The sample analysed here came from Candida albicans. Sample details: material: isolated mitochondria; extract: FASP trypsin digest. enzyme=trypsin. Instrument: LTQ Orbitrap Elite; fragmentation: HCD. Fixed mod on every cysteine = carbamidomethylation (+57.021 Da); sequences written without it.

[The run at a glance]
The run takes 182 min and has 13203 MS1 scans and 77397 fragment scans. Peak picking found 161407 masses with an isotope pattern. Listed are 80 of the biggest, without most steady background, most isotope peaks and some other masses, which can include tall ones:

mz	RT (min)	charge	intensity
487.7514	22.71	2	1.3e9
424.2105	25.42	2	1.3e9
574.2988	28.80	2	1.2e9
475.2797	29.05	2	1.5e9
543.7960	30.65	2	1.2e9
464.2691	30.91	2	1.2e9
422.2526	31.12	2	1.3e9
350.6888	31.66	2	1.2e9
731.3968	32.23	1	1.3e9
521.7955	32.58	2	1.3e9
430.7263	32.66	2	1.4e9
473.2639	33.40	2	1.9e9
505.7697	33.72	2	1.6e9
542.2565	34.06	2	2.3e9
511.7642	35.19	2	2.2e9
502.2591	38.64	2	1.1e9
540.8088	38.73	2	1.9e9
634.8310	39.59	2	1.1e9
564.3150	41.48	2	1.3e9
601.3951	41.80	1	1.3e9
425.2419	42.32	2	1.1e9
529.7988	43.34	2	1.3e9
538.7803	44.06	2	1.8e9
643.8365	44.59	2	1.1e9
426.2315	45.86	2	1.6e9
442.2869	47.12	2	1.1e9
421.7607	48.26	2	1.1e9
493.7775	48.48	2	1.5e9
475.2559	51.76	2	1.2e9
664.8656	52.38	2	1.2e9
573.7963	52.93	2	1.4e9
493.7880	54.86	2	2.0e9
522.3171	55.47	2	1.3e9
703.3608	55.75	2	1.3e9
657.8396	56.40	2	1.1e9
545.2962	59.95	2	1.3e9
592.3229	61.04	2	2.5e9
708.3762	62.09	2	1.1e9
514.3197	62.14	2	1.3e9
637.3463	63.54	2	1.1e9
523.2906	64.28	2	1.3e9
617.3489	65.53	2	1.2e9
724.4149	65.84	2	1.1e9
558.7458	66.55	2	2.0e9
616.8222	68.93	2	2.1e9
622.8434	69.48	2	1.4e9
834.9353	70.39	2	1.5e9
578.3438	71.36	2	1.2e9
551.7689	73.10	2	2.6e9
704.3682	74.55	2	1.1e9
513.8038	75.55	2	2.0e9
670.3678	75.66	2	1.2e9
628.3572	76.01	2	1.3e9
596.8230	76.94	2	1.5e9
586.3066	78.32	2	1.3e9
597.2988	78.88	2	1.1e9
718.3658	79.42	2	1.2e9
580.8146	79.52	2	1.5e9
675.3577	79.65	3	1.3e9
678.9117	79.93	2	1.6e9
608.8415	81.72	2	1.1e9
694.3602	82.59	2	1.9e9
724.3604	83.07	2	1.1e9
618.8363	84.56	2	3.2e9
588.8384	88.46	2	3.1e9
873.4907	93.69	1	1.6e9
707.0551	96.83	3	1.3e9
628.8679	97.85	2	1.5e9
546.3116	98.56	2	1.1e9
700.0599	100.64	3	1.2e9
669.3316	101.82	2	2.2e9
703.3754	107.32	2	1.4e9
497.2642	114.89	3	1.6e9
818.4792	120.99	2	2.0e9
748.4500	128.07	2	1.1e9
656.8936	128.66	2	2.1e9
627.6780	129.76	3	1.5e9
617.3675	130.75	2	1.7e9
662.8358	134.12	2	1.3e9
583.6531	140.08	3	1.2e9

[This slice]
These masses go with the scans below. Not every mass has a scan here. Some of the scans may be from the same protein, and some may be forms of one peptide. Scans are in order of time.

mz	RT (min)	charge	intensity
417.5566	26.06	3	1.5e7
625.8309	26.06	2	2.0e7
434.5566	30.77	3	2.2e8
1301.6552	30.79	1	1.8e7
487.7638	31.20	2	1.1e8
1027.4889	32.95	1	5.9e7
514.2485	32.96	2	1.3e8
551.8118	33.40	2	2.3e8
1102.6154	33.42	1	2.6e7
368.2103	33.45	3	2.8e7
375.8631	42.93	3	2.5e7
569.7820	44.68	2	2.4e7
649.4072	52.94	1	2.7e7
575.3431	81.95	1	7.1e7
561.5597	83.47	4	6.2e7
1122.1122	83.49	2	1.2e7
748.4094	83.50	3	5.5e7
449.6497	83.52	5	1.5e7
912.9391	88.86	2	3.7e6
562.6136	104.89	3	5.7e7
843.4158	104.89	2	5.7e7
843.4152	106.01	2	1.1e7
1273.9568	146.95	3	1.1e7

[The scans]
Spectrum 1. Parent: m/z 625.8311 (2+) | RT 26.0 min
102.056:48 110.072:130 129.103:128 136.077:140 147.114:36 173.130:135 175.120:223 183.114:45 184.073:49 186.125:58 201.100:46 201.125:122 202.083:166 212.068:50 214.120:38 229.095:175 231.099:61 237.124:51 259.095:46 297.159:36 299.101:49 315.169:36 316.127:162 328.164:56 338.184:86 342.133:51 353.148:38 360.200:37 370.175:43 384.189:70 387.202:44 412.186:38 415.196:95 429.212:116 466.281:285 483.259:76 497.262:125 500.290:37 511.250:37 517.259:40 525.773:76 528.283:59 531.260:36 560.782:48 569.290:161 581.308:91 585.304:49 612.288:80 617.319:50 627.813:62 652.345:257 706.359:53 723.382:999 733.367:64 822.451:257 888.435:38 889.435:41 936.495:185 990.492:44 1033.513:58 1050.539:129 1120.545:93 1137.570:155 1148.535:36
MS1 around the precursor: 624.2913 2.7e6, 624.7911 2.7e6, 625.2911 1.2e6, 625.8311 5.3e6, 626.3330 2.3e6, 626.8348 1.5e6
Potential peptides:
  ISNNVAADKYR, probability 0.99
Protein: Multifunctional fusion protein (PUT2, Q5AK46)
Peak identities: 136.08 Imm-Y, 173.13 a2, 175.12 y1, 183.11 b2-H2O, 184.07 internal SN-H2O, 186.13 internal NV-CO, 201.10 internal NN-CO, 201.13 b2, 202.08 internal SN, 214.12 internal NV, 229.10 internal NN, 297.16 b3-H2O, 315.17 b3, 316.13 internal SNN, 328.16 internal NNV, 338.18 y2, 412.19 b4-NH3, 415.20 internal SNNV, 429.21 b4, 466.28 y3, 511.25 b5-NH3, 517.26 y9-NH3^2+, 525.77 y9^2+, 528.28 b5, 560.78 y10-NH3^2+, 569.29 y10^2+, 581.31 y4, 617.32 prec-NH3^2+, 652.35 y5, 706.36 y6-NH3, 723.38 y6, 822.45 y7, 936.50 y8, 1033.51 y9-NH3, 1050.54 y9, 1120.55 y10-NH3, 1137.57 y10

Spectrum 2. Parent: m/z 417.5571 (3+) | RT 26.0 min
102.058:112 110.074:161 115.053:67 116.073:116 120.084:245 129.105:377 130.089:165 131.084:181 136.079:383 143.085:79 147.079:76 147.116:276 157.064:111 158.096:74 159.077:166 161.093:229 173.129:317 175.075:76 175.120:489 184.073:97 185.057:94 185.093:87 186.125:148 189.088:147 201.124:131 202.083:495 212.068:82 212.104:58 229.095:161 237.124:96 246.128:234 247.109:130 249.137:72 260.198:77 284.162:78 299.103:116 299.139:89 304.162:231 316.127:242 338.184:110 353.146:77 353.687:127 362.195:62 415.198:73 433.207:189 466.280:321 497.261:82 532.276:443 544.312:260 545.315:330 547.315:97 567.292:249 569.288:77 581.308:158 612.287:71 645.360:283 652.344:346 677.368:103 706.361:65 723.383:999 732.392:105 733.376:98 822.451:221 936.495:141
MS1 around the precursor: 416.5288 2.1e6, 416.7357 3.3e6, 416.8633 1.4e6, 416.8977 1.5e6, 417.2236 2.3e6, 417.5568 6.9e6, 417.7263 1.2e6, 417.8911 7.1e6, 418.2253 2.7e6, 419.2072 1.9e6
Same neutral mass as scan 1, in a different charge state and at about the same time. Recurring here: scan 1's y2, y3, y4, y5, y6, y7, y8 and y10^2+.
Potential peptides:
  ISNNVAADKYR, probability 0.99
Protein: Multifunctional fusion protein (PUT2, Q5AK46)
Peak identities: 136.08 Imm-Y, 173.13 a2, 175.12 y1, 201.12 b2, 316.13 internal SNN, 338.18 y2, 362.20 y6^2+, 415.20 internal SNNV, 466.28 y3, 569.29 y10^2+, 581.31 y4, 652.34 y5, 706.36 y6-NH3, 723.38 y6, 822.45 y7, 936.50 y8

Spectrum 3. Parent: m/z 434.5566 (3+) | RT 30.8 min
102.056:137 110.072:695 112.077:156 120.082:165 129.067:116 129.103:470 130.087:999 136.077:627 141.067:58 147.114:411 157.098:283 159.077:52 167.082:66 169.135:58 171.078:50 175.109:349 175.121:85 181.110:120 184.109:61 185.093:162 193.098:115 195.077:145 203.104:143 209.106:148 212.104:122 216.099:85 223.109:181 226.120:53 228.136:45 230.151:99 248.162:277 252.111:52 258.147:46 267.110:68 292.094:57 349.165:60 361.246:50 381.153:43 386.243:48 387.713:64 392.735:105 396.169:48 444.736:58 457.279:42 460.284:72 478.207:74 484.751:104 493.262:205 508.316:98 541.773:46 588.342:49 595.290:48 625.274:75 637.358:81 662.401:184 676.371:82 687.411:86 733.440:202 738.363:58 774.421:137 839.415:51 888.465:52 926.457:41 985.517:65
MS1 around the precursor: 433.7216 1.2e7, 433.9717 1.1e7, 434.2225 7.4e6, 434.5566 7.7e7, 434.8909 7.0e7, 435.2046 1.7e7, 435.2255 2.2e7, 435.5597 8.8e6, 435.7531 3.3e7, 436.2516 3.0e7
Potential peptides:
  TTNPNHEFLTK, probability 0.99
Protein: Multifunctional fusion protein (PUT2, Q5AK46)
Peak identities: 102.06 Imm-E, 110.07 Imm-H, 120.08 Imm-F, 129.10 y1-H2O, 130.09 y1-NH3, 147.11 y1, 175.11 a2, 184.11 internal NP-CO, 185.09 b2-H2O, 203.10 b2, 212.10 internal NP, 216.10 internal TN, 230.15 y2-H2O, 248.16 y2, 252.11 internal NH, 267.11 internal HE, 349.17 internal PNH, 361.25 y3, 381.15 internal NHE, 387.71 y6^2+, 444.74 y7^2+, 478.21 internal PNHE, 484.75 y8-NH3^2+, 493.26 y8^2+, 508.32 y4, 541.77 y9-NH3^2+, 625.27 internal PNHEF, 637.36 y5, 738.36 internal PNHEFL, 774.42 y6, 888.47 y7, 985.52 y8

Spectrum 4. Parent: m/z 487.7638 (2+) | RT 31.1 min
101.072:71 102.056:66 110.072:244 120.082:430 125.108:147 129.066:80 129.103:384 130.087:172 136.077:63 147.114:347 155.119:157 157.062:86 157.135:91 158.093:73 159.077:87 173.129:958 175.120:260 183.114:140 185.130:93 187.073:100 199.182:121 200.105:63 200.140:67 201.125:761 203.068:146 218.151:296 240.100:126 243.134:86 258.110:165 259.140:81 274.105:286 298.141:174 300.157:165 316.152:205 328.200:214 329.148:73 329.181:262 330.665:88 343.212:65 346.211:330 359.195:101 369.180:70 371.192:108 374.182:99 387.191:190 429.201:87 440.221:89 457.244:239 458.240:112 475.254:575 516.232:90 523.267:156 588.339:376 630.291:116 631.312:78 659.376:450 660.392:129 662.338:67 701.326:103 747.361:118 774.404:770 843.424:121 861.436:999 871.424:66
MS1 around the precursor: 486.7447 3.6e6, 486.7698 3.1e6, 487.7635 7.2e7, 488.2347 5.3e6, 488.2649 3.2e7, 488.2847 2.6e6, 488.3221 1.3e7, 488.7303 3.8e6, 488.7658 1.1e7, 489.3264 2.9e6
Potential peptides:
  LSDAIEQAK, probability 0.99
Protein: Multifunctional fusion protein (PUT2, Q5AK46)
Peak identities: 101.07 Imm-Q, 102.06 Imm-E, 129.10 y1-H2O, 130.09 y1-NH3, 147.11 y1, 157.14 internal AI-CO, 159.08 internal DA-CO, 173.13 a2, 183.11 b2-H2O, 185.13 internal AI, 187.07 internal DA, 200.11 internal QA, 200.14 y2-H2O, 201.13 b2, 203.07 internal SD, 218.15 y2, 240.10 internal EQ-H2O, 243.13 internal IE, 258.11 internal EQ, 274.11 internal SDA, 298.14 b3-H2O, 300.16 internal DAI, 316.15 b3, 328.20 y3-H2O, 329.15 internal EQA, 329.18 y3-NH3, 346.21 y3, 359.20 a4, 369.18 b4-H2O, 371.19 internal IEQ, 387.19 b4, 429.20 internal DAIE, 457.24 y4-H2O, 475.25 y4, 588.34 y5, 659.38 y6, 774.40 y7, 843.42 y8-H2O, 861.44 y8

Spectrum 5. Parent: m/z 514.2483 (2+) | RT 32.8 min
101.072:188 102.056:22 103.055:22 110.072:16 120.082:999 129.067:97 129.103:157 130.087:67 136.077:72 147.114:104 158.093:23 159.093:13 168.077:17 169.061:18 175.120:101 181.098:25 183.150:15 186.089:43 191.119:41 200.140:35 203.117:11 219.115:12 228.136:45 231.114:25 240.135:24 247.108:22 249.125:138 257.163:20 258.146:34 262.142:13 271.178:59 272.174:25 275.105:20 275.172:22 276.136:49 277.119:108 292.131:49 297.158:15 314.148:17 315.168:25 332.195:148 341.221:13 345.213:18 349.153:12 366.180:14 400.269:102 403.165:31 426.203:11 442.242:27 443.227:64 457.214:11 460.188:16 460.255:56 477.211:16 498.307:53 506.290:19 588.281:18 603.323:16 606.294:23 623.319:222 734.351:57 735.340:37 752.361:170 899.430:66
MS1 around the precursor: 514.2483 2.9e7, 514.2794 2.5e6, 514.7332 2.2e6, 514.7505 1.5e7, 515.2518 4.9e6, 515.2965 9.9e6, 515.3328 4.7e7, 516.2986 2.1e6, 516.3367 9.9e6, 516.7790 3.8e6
Potential peptides:
  GAFEYQGQK, probability 0.99
Protein: Multifunctional fusion protein (PUT2, Q5AK46)
Peak identities: 101.07 a2, 102.06 Imm-E, 120.08 Imm-F, 129.07 b2, 129.10 y1-H2O, 130.09 y1-NH3, 136.08 Imm-Y, 147.11 y1, 158.09 internal QG-CO, 186.09 internal QG, 191.12 internal AF-CO, 219.12 internal AF, 249.13 internal FE-CO, 257.16 y2-H2O, 258.15 y2-NH3, 275.17 y2, 276.14 b3, 277.12 internal FE, 292.13 internal YQ, 314.15 internal QGQ, 315.17 y3-NH3, 332.20 y3, 349.15 internal YQG, 442.24 y4-H2O, 443.23 y4-NH3, 460.26 y4, 477.21 internal YQGQ, 606.29 y5-NH3, 623.32 y5, 734.35 y6-H2O, 735.34 y6-NH3, 752.36 y6, 899.43 y7

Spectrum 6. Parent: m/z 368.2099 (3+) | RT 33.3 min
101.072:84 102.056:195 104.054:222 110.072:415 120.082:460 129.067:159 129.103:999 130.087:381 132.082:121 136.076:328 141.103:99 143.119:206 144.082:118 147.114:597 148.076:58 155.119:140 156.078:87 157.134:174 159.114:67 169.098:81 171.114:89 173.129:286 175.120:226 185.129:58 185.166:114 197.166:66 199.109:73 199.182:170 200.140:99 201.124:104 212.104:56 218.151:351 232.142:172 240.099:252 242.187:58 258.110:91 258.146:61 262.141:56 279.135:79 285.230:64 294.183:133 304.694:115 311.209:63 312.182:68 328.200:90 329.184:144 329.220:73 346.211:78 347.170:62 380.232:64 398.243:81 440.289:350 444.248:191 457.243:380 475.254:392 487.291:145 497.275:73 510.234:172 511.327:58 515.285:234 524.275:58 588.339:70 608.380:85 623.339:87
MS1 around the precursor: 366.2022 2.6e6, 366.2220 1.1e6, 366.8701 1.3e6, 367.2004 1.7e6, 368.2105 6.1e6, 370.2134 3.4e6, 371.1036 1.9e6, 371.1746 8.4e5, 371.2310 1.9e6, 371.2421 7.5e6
Relative to scan 4, the neutral mass is about 128.09 Da heavier. The peaks in common include scan 4's y1, y2, y3, y4 and y5. Shifted by that mass: scan 4's b2 to 329.22 (b3 here), b3 to 444.25 (b4 here), b4 to 515.29 (b5 here).
Potential peptides:
  KLSDAIEQAK, probability 0.99
Protein: Multifunctional fusion protein (PUT2, Q5AK46)
Peak identities: 101.07 Imm-Q, 102.06 Imm-E, 129.10 y1-H2O, 130.09 y1-NH3, 147.11 y1, 200.14 y2-H2O, 201.12 y2-NH3, 218.15 y2, 242.19 b2, 258.15 b5^2+, 311.21 b3-H2O, 328.20 y3-H2O, 329.18 y3-NH3, 329.22 b3, 346.21 y3, 444.25 b4, 457.24 y4-H2O, 475.25 y4, 487.29 a5, 497.28 b5-H2O, 515.29 b5, 588.34 y5

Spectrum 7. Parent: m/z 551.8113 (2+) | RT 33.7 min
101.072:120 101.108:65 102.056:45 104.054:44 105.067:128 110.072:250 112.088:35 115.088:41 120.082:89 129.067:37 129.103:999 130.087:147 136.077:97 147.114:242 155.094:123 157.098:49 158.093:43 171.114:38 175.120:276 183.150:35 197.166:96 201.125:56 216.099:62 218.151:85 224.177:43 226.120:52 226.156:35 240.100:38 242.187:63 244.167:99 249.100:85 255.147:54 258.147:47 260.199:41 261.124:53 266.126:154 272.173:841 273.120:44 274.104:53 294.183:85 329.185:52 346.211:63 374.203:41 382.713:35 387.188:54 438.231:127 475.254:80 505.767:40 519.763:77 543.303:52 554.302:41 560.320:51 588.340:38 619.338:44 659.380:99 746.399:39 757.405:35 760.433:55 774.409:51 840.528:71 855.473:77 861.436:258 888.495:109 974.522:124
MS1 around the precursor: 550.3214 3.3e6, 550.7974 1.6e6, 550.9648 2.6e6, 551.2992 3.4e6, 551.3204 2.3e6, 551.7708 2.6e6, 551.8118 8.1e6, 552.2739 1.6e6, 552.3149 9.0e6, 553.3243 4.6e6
Same neutral mass as scan 6, at another charge and at about the same time. Shared peaks include scan 6's b2, b5^2+, y1, y2, y3, y4 and y5.
Potential peptides:
  KLSDAIEQAK, probability 0.99
Protein: Multifunctional fusion protein (PUT2, Q5AK46)
Peak identities: 101.07 Imm-Q, 101.11 a1, 102.06 Imm-E, 129.10 y1-H2O, 130.09 y1-NH3, 147.11 y1, 201.13 y2-NH3, 218.15 y2, 224.18 b2-H2O, 242.19 b2, 258.15 b5^2+, 274.10 internal SDA, 329.19 y3-NH3, 346.21 y3, 387.19 internal LSDA, 475.25 y4, 543.30 prec-NH3^2+, 588.34 y5, 659.38 y6, 774.41 y7, 861.44 y8, 974.52 y9

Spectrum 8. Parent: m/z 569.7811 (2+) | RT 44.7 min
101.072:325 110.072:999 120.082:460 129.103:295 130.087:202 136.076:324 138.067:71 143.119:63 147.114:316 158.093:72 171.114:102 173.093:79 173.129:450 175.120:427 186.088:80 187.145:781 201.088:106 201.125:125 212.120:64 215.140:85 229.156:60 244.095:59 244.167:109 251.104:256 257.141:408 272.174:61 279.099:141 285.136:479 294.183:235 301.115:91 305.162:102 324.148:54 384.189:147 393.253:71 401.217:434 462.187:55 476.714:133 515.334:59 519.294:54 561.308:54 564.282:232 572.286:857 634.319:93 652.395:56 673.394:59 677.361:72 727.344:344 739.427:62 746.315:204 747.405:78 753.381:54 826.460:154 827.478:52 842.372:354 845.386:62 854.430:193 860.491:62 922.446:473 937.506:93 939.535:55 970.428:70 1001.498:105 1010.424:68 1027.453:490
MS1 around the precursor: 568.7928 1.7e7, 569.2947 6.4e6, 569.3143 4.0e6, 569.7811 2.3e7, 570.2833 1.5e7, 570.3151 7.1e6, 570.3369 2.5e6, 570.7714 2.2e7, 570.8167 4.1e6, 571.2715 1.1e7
Potential peptides:
  HFTGSTDVFK, probability 0.99
Protein: Multifunctional fusion protein (PUT2, Q5AK46)
Peak identities: 110.07 Imm-H, 120.08 Imm-F, 129.10 y1-H2O, 130.09 y1-NH3, 147.11 y1, 257.14 a2, 285.14 b2, 294.18 y2, 393.25 y3, 746.32 b7, 753.38 y7, 845.39 b8, 854.43 y8, 1001.50 y9

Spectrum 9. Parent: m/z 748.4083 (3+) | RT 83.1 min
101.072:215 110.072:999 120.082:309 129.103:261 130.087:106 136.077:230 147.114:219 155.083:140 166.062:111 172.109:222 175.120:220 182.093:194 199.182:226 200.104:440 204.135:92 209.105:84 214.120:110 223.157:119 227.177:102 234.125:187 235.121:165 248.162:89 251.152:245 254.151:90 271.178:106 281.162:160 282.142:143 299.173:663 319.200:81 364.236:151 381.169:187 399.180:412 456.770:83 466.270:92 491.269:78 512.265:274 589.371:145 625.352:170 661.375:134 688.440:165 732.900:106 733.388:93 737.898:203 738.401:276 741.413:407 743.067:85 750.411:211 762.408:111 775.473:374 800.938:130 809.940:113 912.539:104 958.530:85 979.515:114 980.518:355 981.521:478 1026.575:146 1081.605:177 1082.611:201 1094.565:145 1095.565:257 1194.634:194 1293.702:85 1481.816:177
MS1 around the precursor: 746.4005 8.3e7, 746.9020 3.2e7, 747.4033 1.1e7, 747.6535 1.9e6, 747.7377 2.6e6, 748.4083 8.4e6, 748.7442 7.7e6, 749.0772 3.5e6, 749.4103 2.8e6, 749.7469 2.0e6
Potential peptides:
  NFHLIHPSASINHSVLSTLR, probability 0.99
Protein: Multifunctional fusion protein (PUT2, Q5AK46)
Peak identities: 110.07 Imm-H, 120.08 Imm-F, 175.12 y1, 234.13 a2, 271.18 y2-NH3, 364.24 internal HLI, 381.17 b3-H2O, 399.18 b3, 456.77 y8^2+, 512.27 b4, 589.37 y5, 625.35 b5, 661.38 y18^3+, 688.44 y6, 732.90 y14-NH3^2+, 741.41 y14^2+, 762.41 b6, 775.47 y7, 800.94 y15-H2O^2+, 809.94 y15^2+, 912.54 y8, 1026.58 y9, 1481.82 y14

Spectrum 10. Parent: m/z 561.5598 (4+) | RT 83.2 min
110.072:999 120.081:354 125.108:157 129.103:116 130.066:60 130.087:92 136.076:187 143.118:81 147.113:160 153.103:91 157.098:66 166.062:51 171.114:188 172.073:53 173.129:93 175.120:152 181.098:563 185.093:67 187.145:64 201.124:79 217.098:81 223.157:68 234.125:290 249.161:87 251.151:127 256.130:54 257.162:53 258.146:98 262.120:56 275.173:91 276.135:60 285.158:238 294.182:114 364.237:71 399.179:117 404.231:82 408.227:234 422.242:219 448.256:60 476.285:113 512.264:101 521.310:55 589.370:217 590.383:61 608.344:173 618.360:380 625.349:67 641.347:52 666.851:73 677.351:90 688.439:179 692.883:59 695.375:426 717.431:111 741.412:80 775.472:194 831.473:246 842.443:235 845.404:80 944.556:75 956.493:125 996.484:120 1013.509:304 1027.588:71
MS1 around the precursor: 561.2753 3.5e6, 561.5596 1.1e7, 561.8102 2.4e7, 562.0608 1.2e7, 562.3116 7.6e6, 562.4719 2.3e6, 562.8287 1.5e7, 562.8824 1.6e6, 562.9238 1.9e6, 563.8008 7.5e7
Same neutral mass as scan 9, in a different charge state and at about the same time. The peaks in common include scan 9's b3, b4, b5, y1, y5, y6, y7 and y14^2+.
Potential peptides:
  NFHLIHPSASINHSVLSTLR, probability 0.99
Protein: Multifunctional fusion protein (PUT2, Q5AK46)
Peak identities: 110.07 Imm-H, 120.08 Imm-F, 175.12 y1, 234.13 a2, 256.13 internal PSA, 262.12 b2, 364.24 internal HLI, 399.18 b3, 448.26 y8-NH3^2+, 476.29 y4, 512.26 b4, 589.37 y5, 625.35 b5, 688.44 y6, 692.88 y13^2+, 741.41 y14^2+, 775.47 y7, 842.44 b7-NH3

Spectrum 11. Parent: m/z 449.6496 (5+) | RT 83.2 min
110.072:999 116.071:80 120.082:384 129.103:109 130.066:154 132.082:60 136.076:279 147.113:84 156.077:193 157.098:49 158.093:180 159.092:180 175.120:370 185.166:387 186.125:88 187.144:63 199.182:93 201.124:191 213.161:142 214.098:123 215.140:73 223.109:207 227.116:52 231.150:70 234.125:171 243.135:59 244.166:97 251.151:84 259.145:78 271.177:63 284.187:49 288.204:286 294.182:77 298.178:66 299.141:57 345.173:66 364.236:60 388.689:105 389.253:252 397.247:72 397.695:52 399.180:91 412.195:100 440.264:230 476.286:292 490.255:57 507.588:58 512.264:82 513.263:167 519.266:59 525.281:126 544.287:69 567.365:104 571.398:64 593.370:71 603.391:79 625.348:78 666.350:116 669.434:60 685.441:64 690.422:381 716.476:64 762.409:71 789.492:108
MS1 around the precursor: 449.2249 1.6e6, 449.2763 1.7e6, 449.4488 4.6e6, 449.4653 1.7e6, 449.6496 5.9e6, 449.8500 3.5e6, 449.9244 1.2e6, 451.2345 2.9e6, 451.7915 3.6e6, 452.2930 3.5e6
Potential peptides:
  NFHLIHPSASINHSVLSTLR selected as M+1, probability 0.99
Protein: Multifunctional fusion protein (PUT2, Q5AK46)
Peak identities: 110.07 Imm-H, 120.08 Imm-F, 158.09 y1-NH3, 175.12 y1, 185.17 internal VL-CO, 186.13 y3-H2O^2+, 187.14 internal TL-CO, 201.12 internal SI, 213.16 internal VL, 215.14 internal TL, 234.13 a2, 251.15 internal HL, 271.18 y2-NH3, 288.20 y2, 364.24 internal HLI, 389.25 y3, 399.18 b3, 476.29 y4, 490.26 b13^3+, 512.26 b4, 513.26 b4 13C, 519.27 b14^3+, 625.35 b5, 666.35 b12^2+, 762.41 b6

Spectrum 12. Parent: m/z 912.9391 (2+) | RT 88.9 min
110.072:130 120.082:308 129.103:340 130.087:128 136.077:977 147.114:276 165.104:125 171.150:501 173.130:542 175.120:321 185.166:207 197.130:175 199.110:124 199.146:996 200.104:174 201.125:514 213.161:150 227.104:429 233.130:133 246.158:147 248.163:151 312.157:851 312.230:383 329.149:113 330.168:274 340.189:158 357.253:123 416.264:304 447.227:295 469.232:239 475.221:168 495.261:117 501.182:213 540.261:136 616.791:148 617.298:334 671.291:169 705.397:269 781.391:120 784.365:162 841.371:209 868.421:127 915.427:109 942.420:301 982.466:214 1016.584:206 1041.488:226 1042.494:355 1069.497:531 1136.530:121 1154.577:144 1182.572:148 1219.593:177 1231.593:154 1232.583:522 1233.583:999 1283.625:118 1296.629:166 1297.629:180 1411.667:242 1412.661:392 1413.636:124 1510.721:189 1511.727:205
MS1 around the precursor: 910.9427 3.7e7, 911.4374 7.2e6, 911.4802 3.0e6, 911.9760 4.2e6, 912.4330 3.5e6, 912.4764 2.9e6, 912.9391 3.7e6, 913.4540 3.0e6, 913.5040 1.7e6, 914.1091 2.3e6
Potential peptides:
  SDPELEIVTGGSYDNTK, probability 0.85
Protein: Multifunctional fusion protein (PUT2, Q5AK46)
Peak identities: 129.10 y1-H2O, 130.09 y1-NH3, 136.08 Imm-Y, 147.11 y1, 248.16 y2, 671.29 b6, 784.37 b7, 841.37 y8, 942.42 y9, 1041.49 y10, 1154.58 y11, 1283.63 y12

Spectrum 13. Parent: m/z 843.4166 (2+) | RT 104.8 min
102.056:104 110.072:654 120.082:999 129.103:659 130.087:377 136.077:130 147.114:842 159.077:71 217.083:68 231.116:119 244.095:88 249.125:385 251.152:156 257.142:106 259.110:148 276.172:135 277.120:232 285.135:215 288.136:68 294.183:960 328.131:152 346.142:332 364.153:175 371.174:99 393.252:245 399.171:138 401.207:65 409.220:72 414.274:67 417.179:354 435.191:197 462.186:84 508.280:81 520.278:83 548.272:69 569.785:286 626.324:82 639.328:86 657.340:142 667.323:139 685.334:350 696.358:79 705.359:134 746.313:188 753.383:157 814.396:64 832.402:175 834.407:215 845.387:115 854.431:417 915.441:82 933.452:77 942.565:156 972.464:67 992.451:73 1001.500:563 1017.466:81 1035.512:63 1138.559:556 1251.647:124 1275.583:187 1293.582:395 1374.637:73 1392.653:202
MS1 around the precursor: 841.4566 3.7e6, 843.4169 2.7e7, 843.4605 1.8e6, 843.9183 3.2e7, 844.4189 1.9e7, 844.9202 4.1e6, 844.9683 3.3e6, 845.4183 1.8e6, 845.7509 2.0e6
Against scan 8, this peptide measures about 547.27 Da heavier. Recurring here: that scan's y1, y2, y3, y7, y8 and y9. Moved by the same mass: that scan's b2 to 832.40 (b7 here), b7 to 1293.58 (b12 here), b8 to 1392.65 (b13 here).
Potential peptides:
  EFSALHFTGSTDVFK, probability 0.99
Protein: Multifunctional fusion protein (PUT2, Q5AK46)
Peak identities: 102.06 a1, 110.07 Imm-H, 120.08 Imm-F, 129.10 y1-H2O, 130.09 y1-NH3, 147.11 y1, 159.08 internal SA, 217.08 internal TD, 249.13 a2, 251.15 internal LH, 257.14 internal HF-CO, 259.11 b2-H2O, 276.17 y2-H2O, 277.12 b2, 285.14 internal HF, 294.18 y2, 346.14 b3-H2O, 364.15 b3, 393.25 y3, 409.22 internal SALH, 417.18 b4-H2O, 435.19 b4, 508.28 y4, 520.28 a5, 548.27 b5, 569.79 y10^2+, 626.32 y11^2+, 657.34 a6, 667.32 b6-H2O, 685.33 b6, 696.36 y6, 705.36 y13^2+, 753.38 y7, 814.40 b7-H2O, 832.40 b7, 834.41 prec-H2O^2+, 854.43 y8, 915.44 b8-H2O, 933.45 b8, 972.46 b9-H2O, 1001.50 y9, 1138.56 y10, 1251.65 y11, 1275.58 b12-H2O, 1293.58 b12, 1374.64 b13-H2O, 1392.65 b13

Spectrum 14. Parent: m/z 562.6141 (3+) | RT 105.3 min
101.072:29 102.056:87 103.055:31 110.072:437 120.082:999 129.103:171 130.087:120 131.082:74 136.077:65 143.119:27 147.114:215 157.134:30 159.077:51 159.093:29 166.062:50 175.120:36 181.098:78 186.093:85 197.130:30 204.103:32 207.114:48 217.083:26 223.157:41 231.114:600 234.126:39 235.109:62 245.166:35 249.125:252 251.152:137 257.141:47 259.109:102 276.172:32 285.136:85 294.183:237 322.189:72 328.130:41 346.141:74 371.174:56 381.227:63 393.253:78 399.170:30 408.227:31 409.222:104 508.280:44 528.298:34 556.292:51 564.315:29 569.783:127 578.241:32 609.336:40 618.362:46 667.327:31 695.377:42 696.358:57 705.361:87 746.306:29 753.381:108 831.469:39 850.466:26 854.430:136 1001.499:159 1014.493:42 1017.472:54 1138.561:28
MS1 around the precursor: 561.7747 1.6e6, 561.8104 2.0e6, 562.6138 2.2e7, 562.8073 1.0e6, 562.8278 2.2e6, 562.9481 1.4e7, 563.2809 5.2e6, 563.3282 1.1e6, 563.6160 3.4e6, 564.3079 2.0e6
Same neutral mass as scan 13, in a different charge state and at about the same time. Shared peaks include scan 13's y4, y6, y7, y8, y9, y10, y10^2+ and y13^2+.
Potential peptides:
  EFSALHFTGSTDVFK, probability 0.99
Protein: Multifunctional fusion protein (PUT2, Q5AK46)
Peak identities: 102.06 a1, 110.07 Imm-H, 120.08 Imm-F, 129.10 y1-H2O, 130.09 y1-NH3, 131.08 internal SA-CO, 147.11 y1, 159.08 internal SA, 197.13 y3^2+, 207.11 internal FS-CO, 217.08 internal TD, 223.16 internal LH-CO, 235.11 internal FS, 249.13 a2, 251.15 internal LH, 257.14 internal HF-CO, 259.11 b2-H2O, 276.17 y2-H2O, 285.14 internal HF, 294.18 y2, 322.19 internal ALH, 346.14 b3-H2O, 393.25 y3, 409.22 internal SALH, 508.28 y4, 569.78 y10^2+, 667.33 b6-H2O, 696.36 y6, 705.36 y13^2+, 753.38 y7, 854.43 y8, 1001.50 y9, 1138.56 y10

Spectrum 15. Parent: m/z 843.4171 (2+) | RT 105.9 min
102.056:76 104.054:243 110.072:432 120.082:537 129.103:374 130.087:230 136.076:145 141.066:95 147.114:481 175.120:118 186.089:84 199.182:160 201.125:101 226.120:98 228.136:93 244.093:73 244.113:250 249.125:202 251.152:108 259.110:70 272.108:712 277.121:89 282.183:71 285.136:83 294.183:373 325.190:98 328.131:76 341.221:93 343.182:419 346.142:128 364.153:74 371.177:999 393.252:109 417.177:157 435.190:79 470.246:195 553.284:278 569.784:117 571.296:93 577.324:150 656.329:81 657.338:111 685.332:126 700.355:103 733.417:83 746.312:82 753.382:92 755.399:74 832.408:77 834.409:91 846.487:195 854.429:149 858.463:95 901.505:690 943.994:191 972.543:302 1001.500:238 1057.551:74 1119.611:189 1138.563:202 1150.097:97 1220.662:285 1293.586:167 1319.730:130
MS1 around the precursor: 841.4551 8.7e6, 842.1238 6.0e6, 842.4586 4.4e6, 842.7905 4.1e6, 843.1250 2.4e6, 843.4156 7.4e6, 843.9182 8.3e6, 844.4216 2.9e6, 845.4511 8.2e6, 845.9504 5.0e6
Same neutral mass as scan 14, at another charge. The peaks in common include scan 14's y1, y2, y3, y7, y8, y9, y10 and y10^2+.
Potential peptides:
  EFSALHFTGSTDVFK, probability 0.99
Protein: Multifunctional fusion protein (PUT2, Q5AK46)
Peak identities: 102.06 a1, 110.07 Imm-H, 120.08 Imm-F, 129.10 y1-H2O, 130.09 y1-NH3, 147.11 y1, 249.13 a2, 259.11 b2-H2O, 277.12 b2, 294.18 y2, 346.14 b3-H2O, 364.15 b3, 393.25 y3, 417.18 b4-H2O, 435.19 b4, 569.78 y10^2+, 657.34 a6, 685.33 b6, 753.38 y7, 832.41 b7, 834.41 prec-H2O^2+, 854.43 y8, 1001.50 y9, 1138.56 y10, 1293.59 b12

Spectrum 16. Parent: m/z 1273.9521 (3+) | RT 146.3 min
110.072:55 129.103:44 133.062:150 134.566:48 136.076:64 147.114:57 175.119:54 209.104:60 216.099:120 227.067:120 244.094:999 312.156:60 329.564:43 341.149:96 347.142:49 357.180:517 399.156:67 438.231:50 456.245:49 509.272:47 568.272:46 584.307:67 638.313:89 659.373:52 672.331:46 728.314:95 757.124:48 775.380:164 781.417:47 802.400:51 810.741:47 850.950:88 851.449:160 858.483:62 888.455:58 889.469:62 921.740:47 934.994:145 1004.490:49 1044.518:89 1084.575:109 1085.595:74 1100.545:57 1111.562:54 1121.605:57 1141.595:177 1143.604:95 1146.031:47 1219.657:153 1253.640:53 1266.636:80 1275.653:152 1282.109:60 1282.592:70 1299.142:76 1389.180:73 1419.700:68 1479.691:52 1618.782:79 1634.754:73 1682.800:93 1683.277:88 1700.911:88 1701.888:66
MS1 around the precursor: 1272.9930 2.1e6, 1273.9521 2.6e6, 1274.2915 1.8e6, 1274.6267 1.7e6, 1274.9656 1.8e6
Potential peptides:
  DQLVGAMSQITIGN(+0.98)SSEPENLNTFMGPVIHEQSFK, probability 0.75
Protein: Multifunctional fusion protein (PUT2, Q5AK46), if the peptide is right
Peak identities: 110.07 Imm-H, 129.10 y1-H2O, 147.11 y1, 216.10 a2, 227.07 b2-NH3, 244.09 b2, 341.15 internal PEN, 347.14 internal MSQ, 357.18 b3, 438.23 b4-H2O, 456.25 b4, 509.27 y4, 568.27 internal PENLN, 584.31 b6, 638.31 y5, 775.38 y6, 888.46 y7, 1044.52 y18^2+, 1084.58 y9, 1141.60 y10, 1282.11 y23^2+, 1389.18 y25^2+, 1419.70 y12, 1618.78 y29^2+, 1682.80 y31^2+

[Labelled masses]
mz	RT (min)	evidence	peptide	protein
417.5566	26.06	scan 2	ISNNVAADKYR	PUT2
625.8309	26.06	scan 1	ISNNVAADKYR	PUT2
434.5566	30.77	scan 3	TTNPNHEFLTK	PUT2
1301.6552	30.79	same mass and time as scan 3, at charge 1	TTNPNHEFLTK	PUT2
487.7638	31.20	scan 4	LSDAIEQAK	PUT2
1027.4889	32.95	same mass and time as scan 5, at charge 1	GAFEYQGQK	PUT2
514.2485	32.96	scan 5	GAFEYQGQK	PUT2
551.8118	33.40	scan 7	KLSDAIEQAK	PUT2
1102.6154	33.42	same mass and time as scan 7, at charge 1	KLSDAIEQAK	PUT2
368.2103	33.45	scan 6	KLSDAIEQAK	PUT2
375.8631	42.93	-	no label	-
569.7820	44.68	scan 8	HFTGSTDVFK	PUT2
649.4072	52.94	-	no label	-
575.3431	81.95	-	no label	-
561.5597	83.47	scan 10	NFHLIHPSASINHSVLSTLR	PUT2
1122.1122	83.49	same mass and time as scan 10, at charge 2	NFHLIHPSASINHSVLSTLR	PUT2
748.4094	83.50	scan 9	NFHLIHPSASINHSVLSTLR	PUT2
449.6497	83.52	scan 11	NFHLIHPSASINHSVLSTLR selected as M+1	PUT2
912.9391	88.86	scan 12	SDPELEIVTGGSYDNTK	PUT2
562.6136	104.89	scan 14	EFSALHFTGSTDVFK	PUT2
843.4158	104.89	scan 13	EFSALHFTGSTDVFK	PUT2
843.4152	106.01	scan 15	EFSALHFTGSTDVFK	PUT2
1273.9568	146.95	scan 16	DQLVGAMSQITIGN(+0.98)SSEPENLNTFMGPVIHEQSFK (uncertain)	PUT2, if the peptide is right

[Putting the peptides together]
- Scans 1, 2, 3, 4, 5, 6, 7, 8, 9, 10, 11, 12, 13, 14 and 15: 9 peptides of Multifunctional fusion protein (PUT2, Q5AK46). These scans cover residues 305-319, 325-335, 348-376, 430-456 and 467-477 of its 595 residues. Scan 16 may belong here too.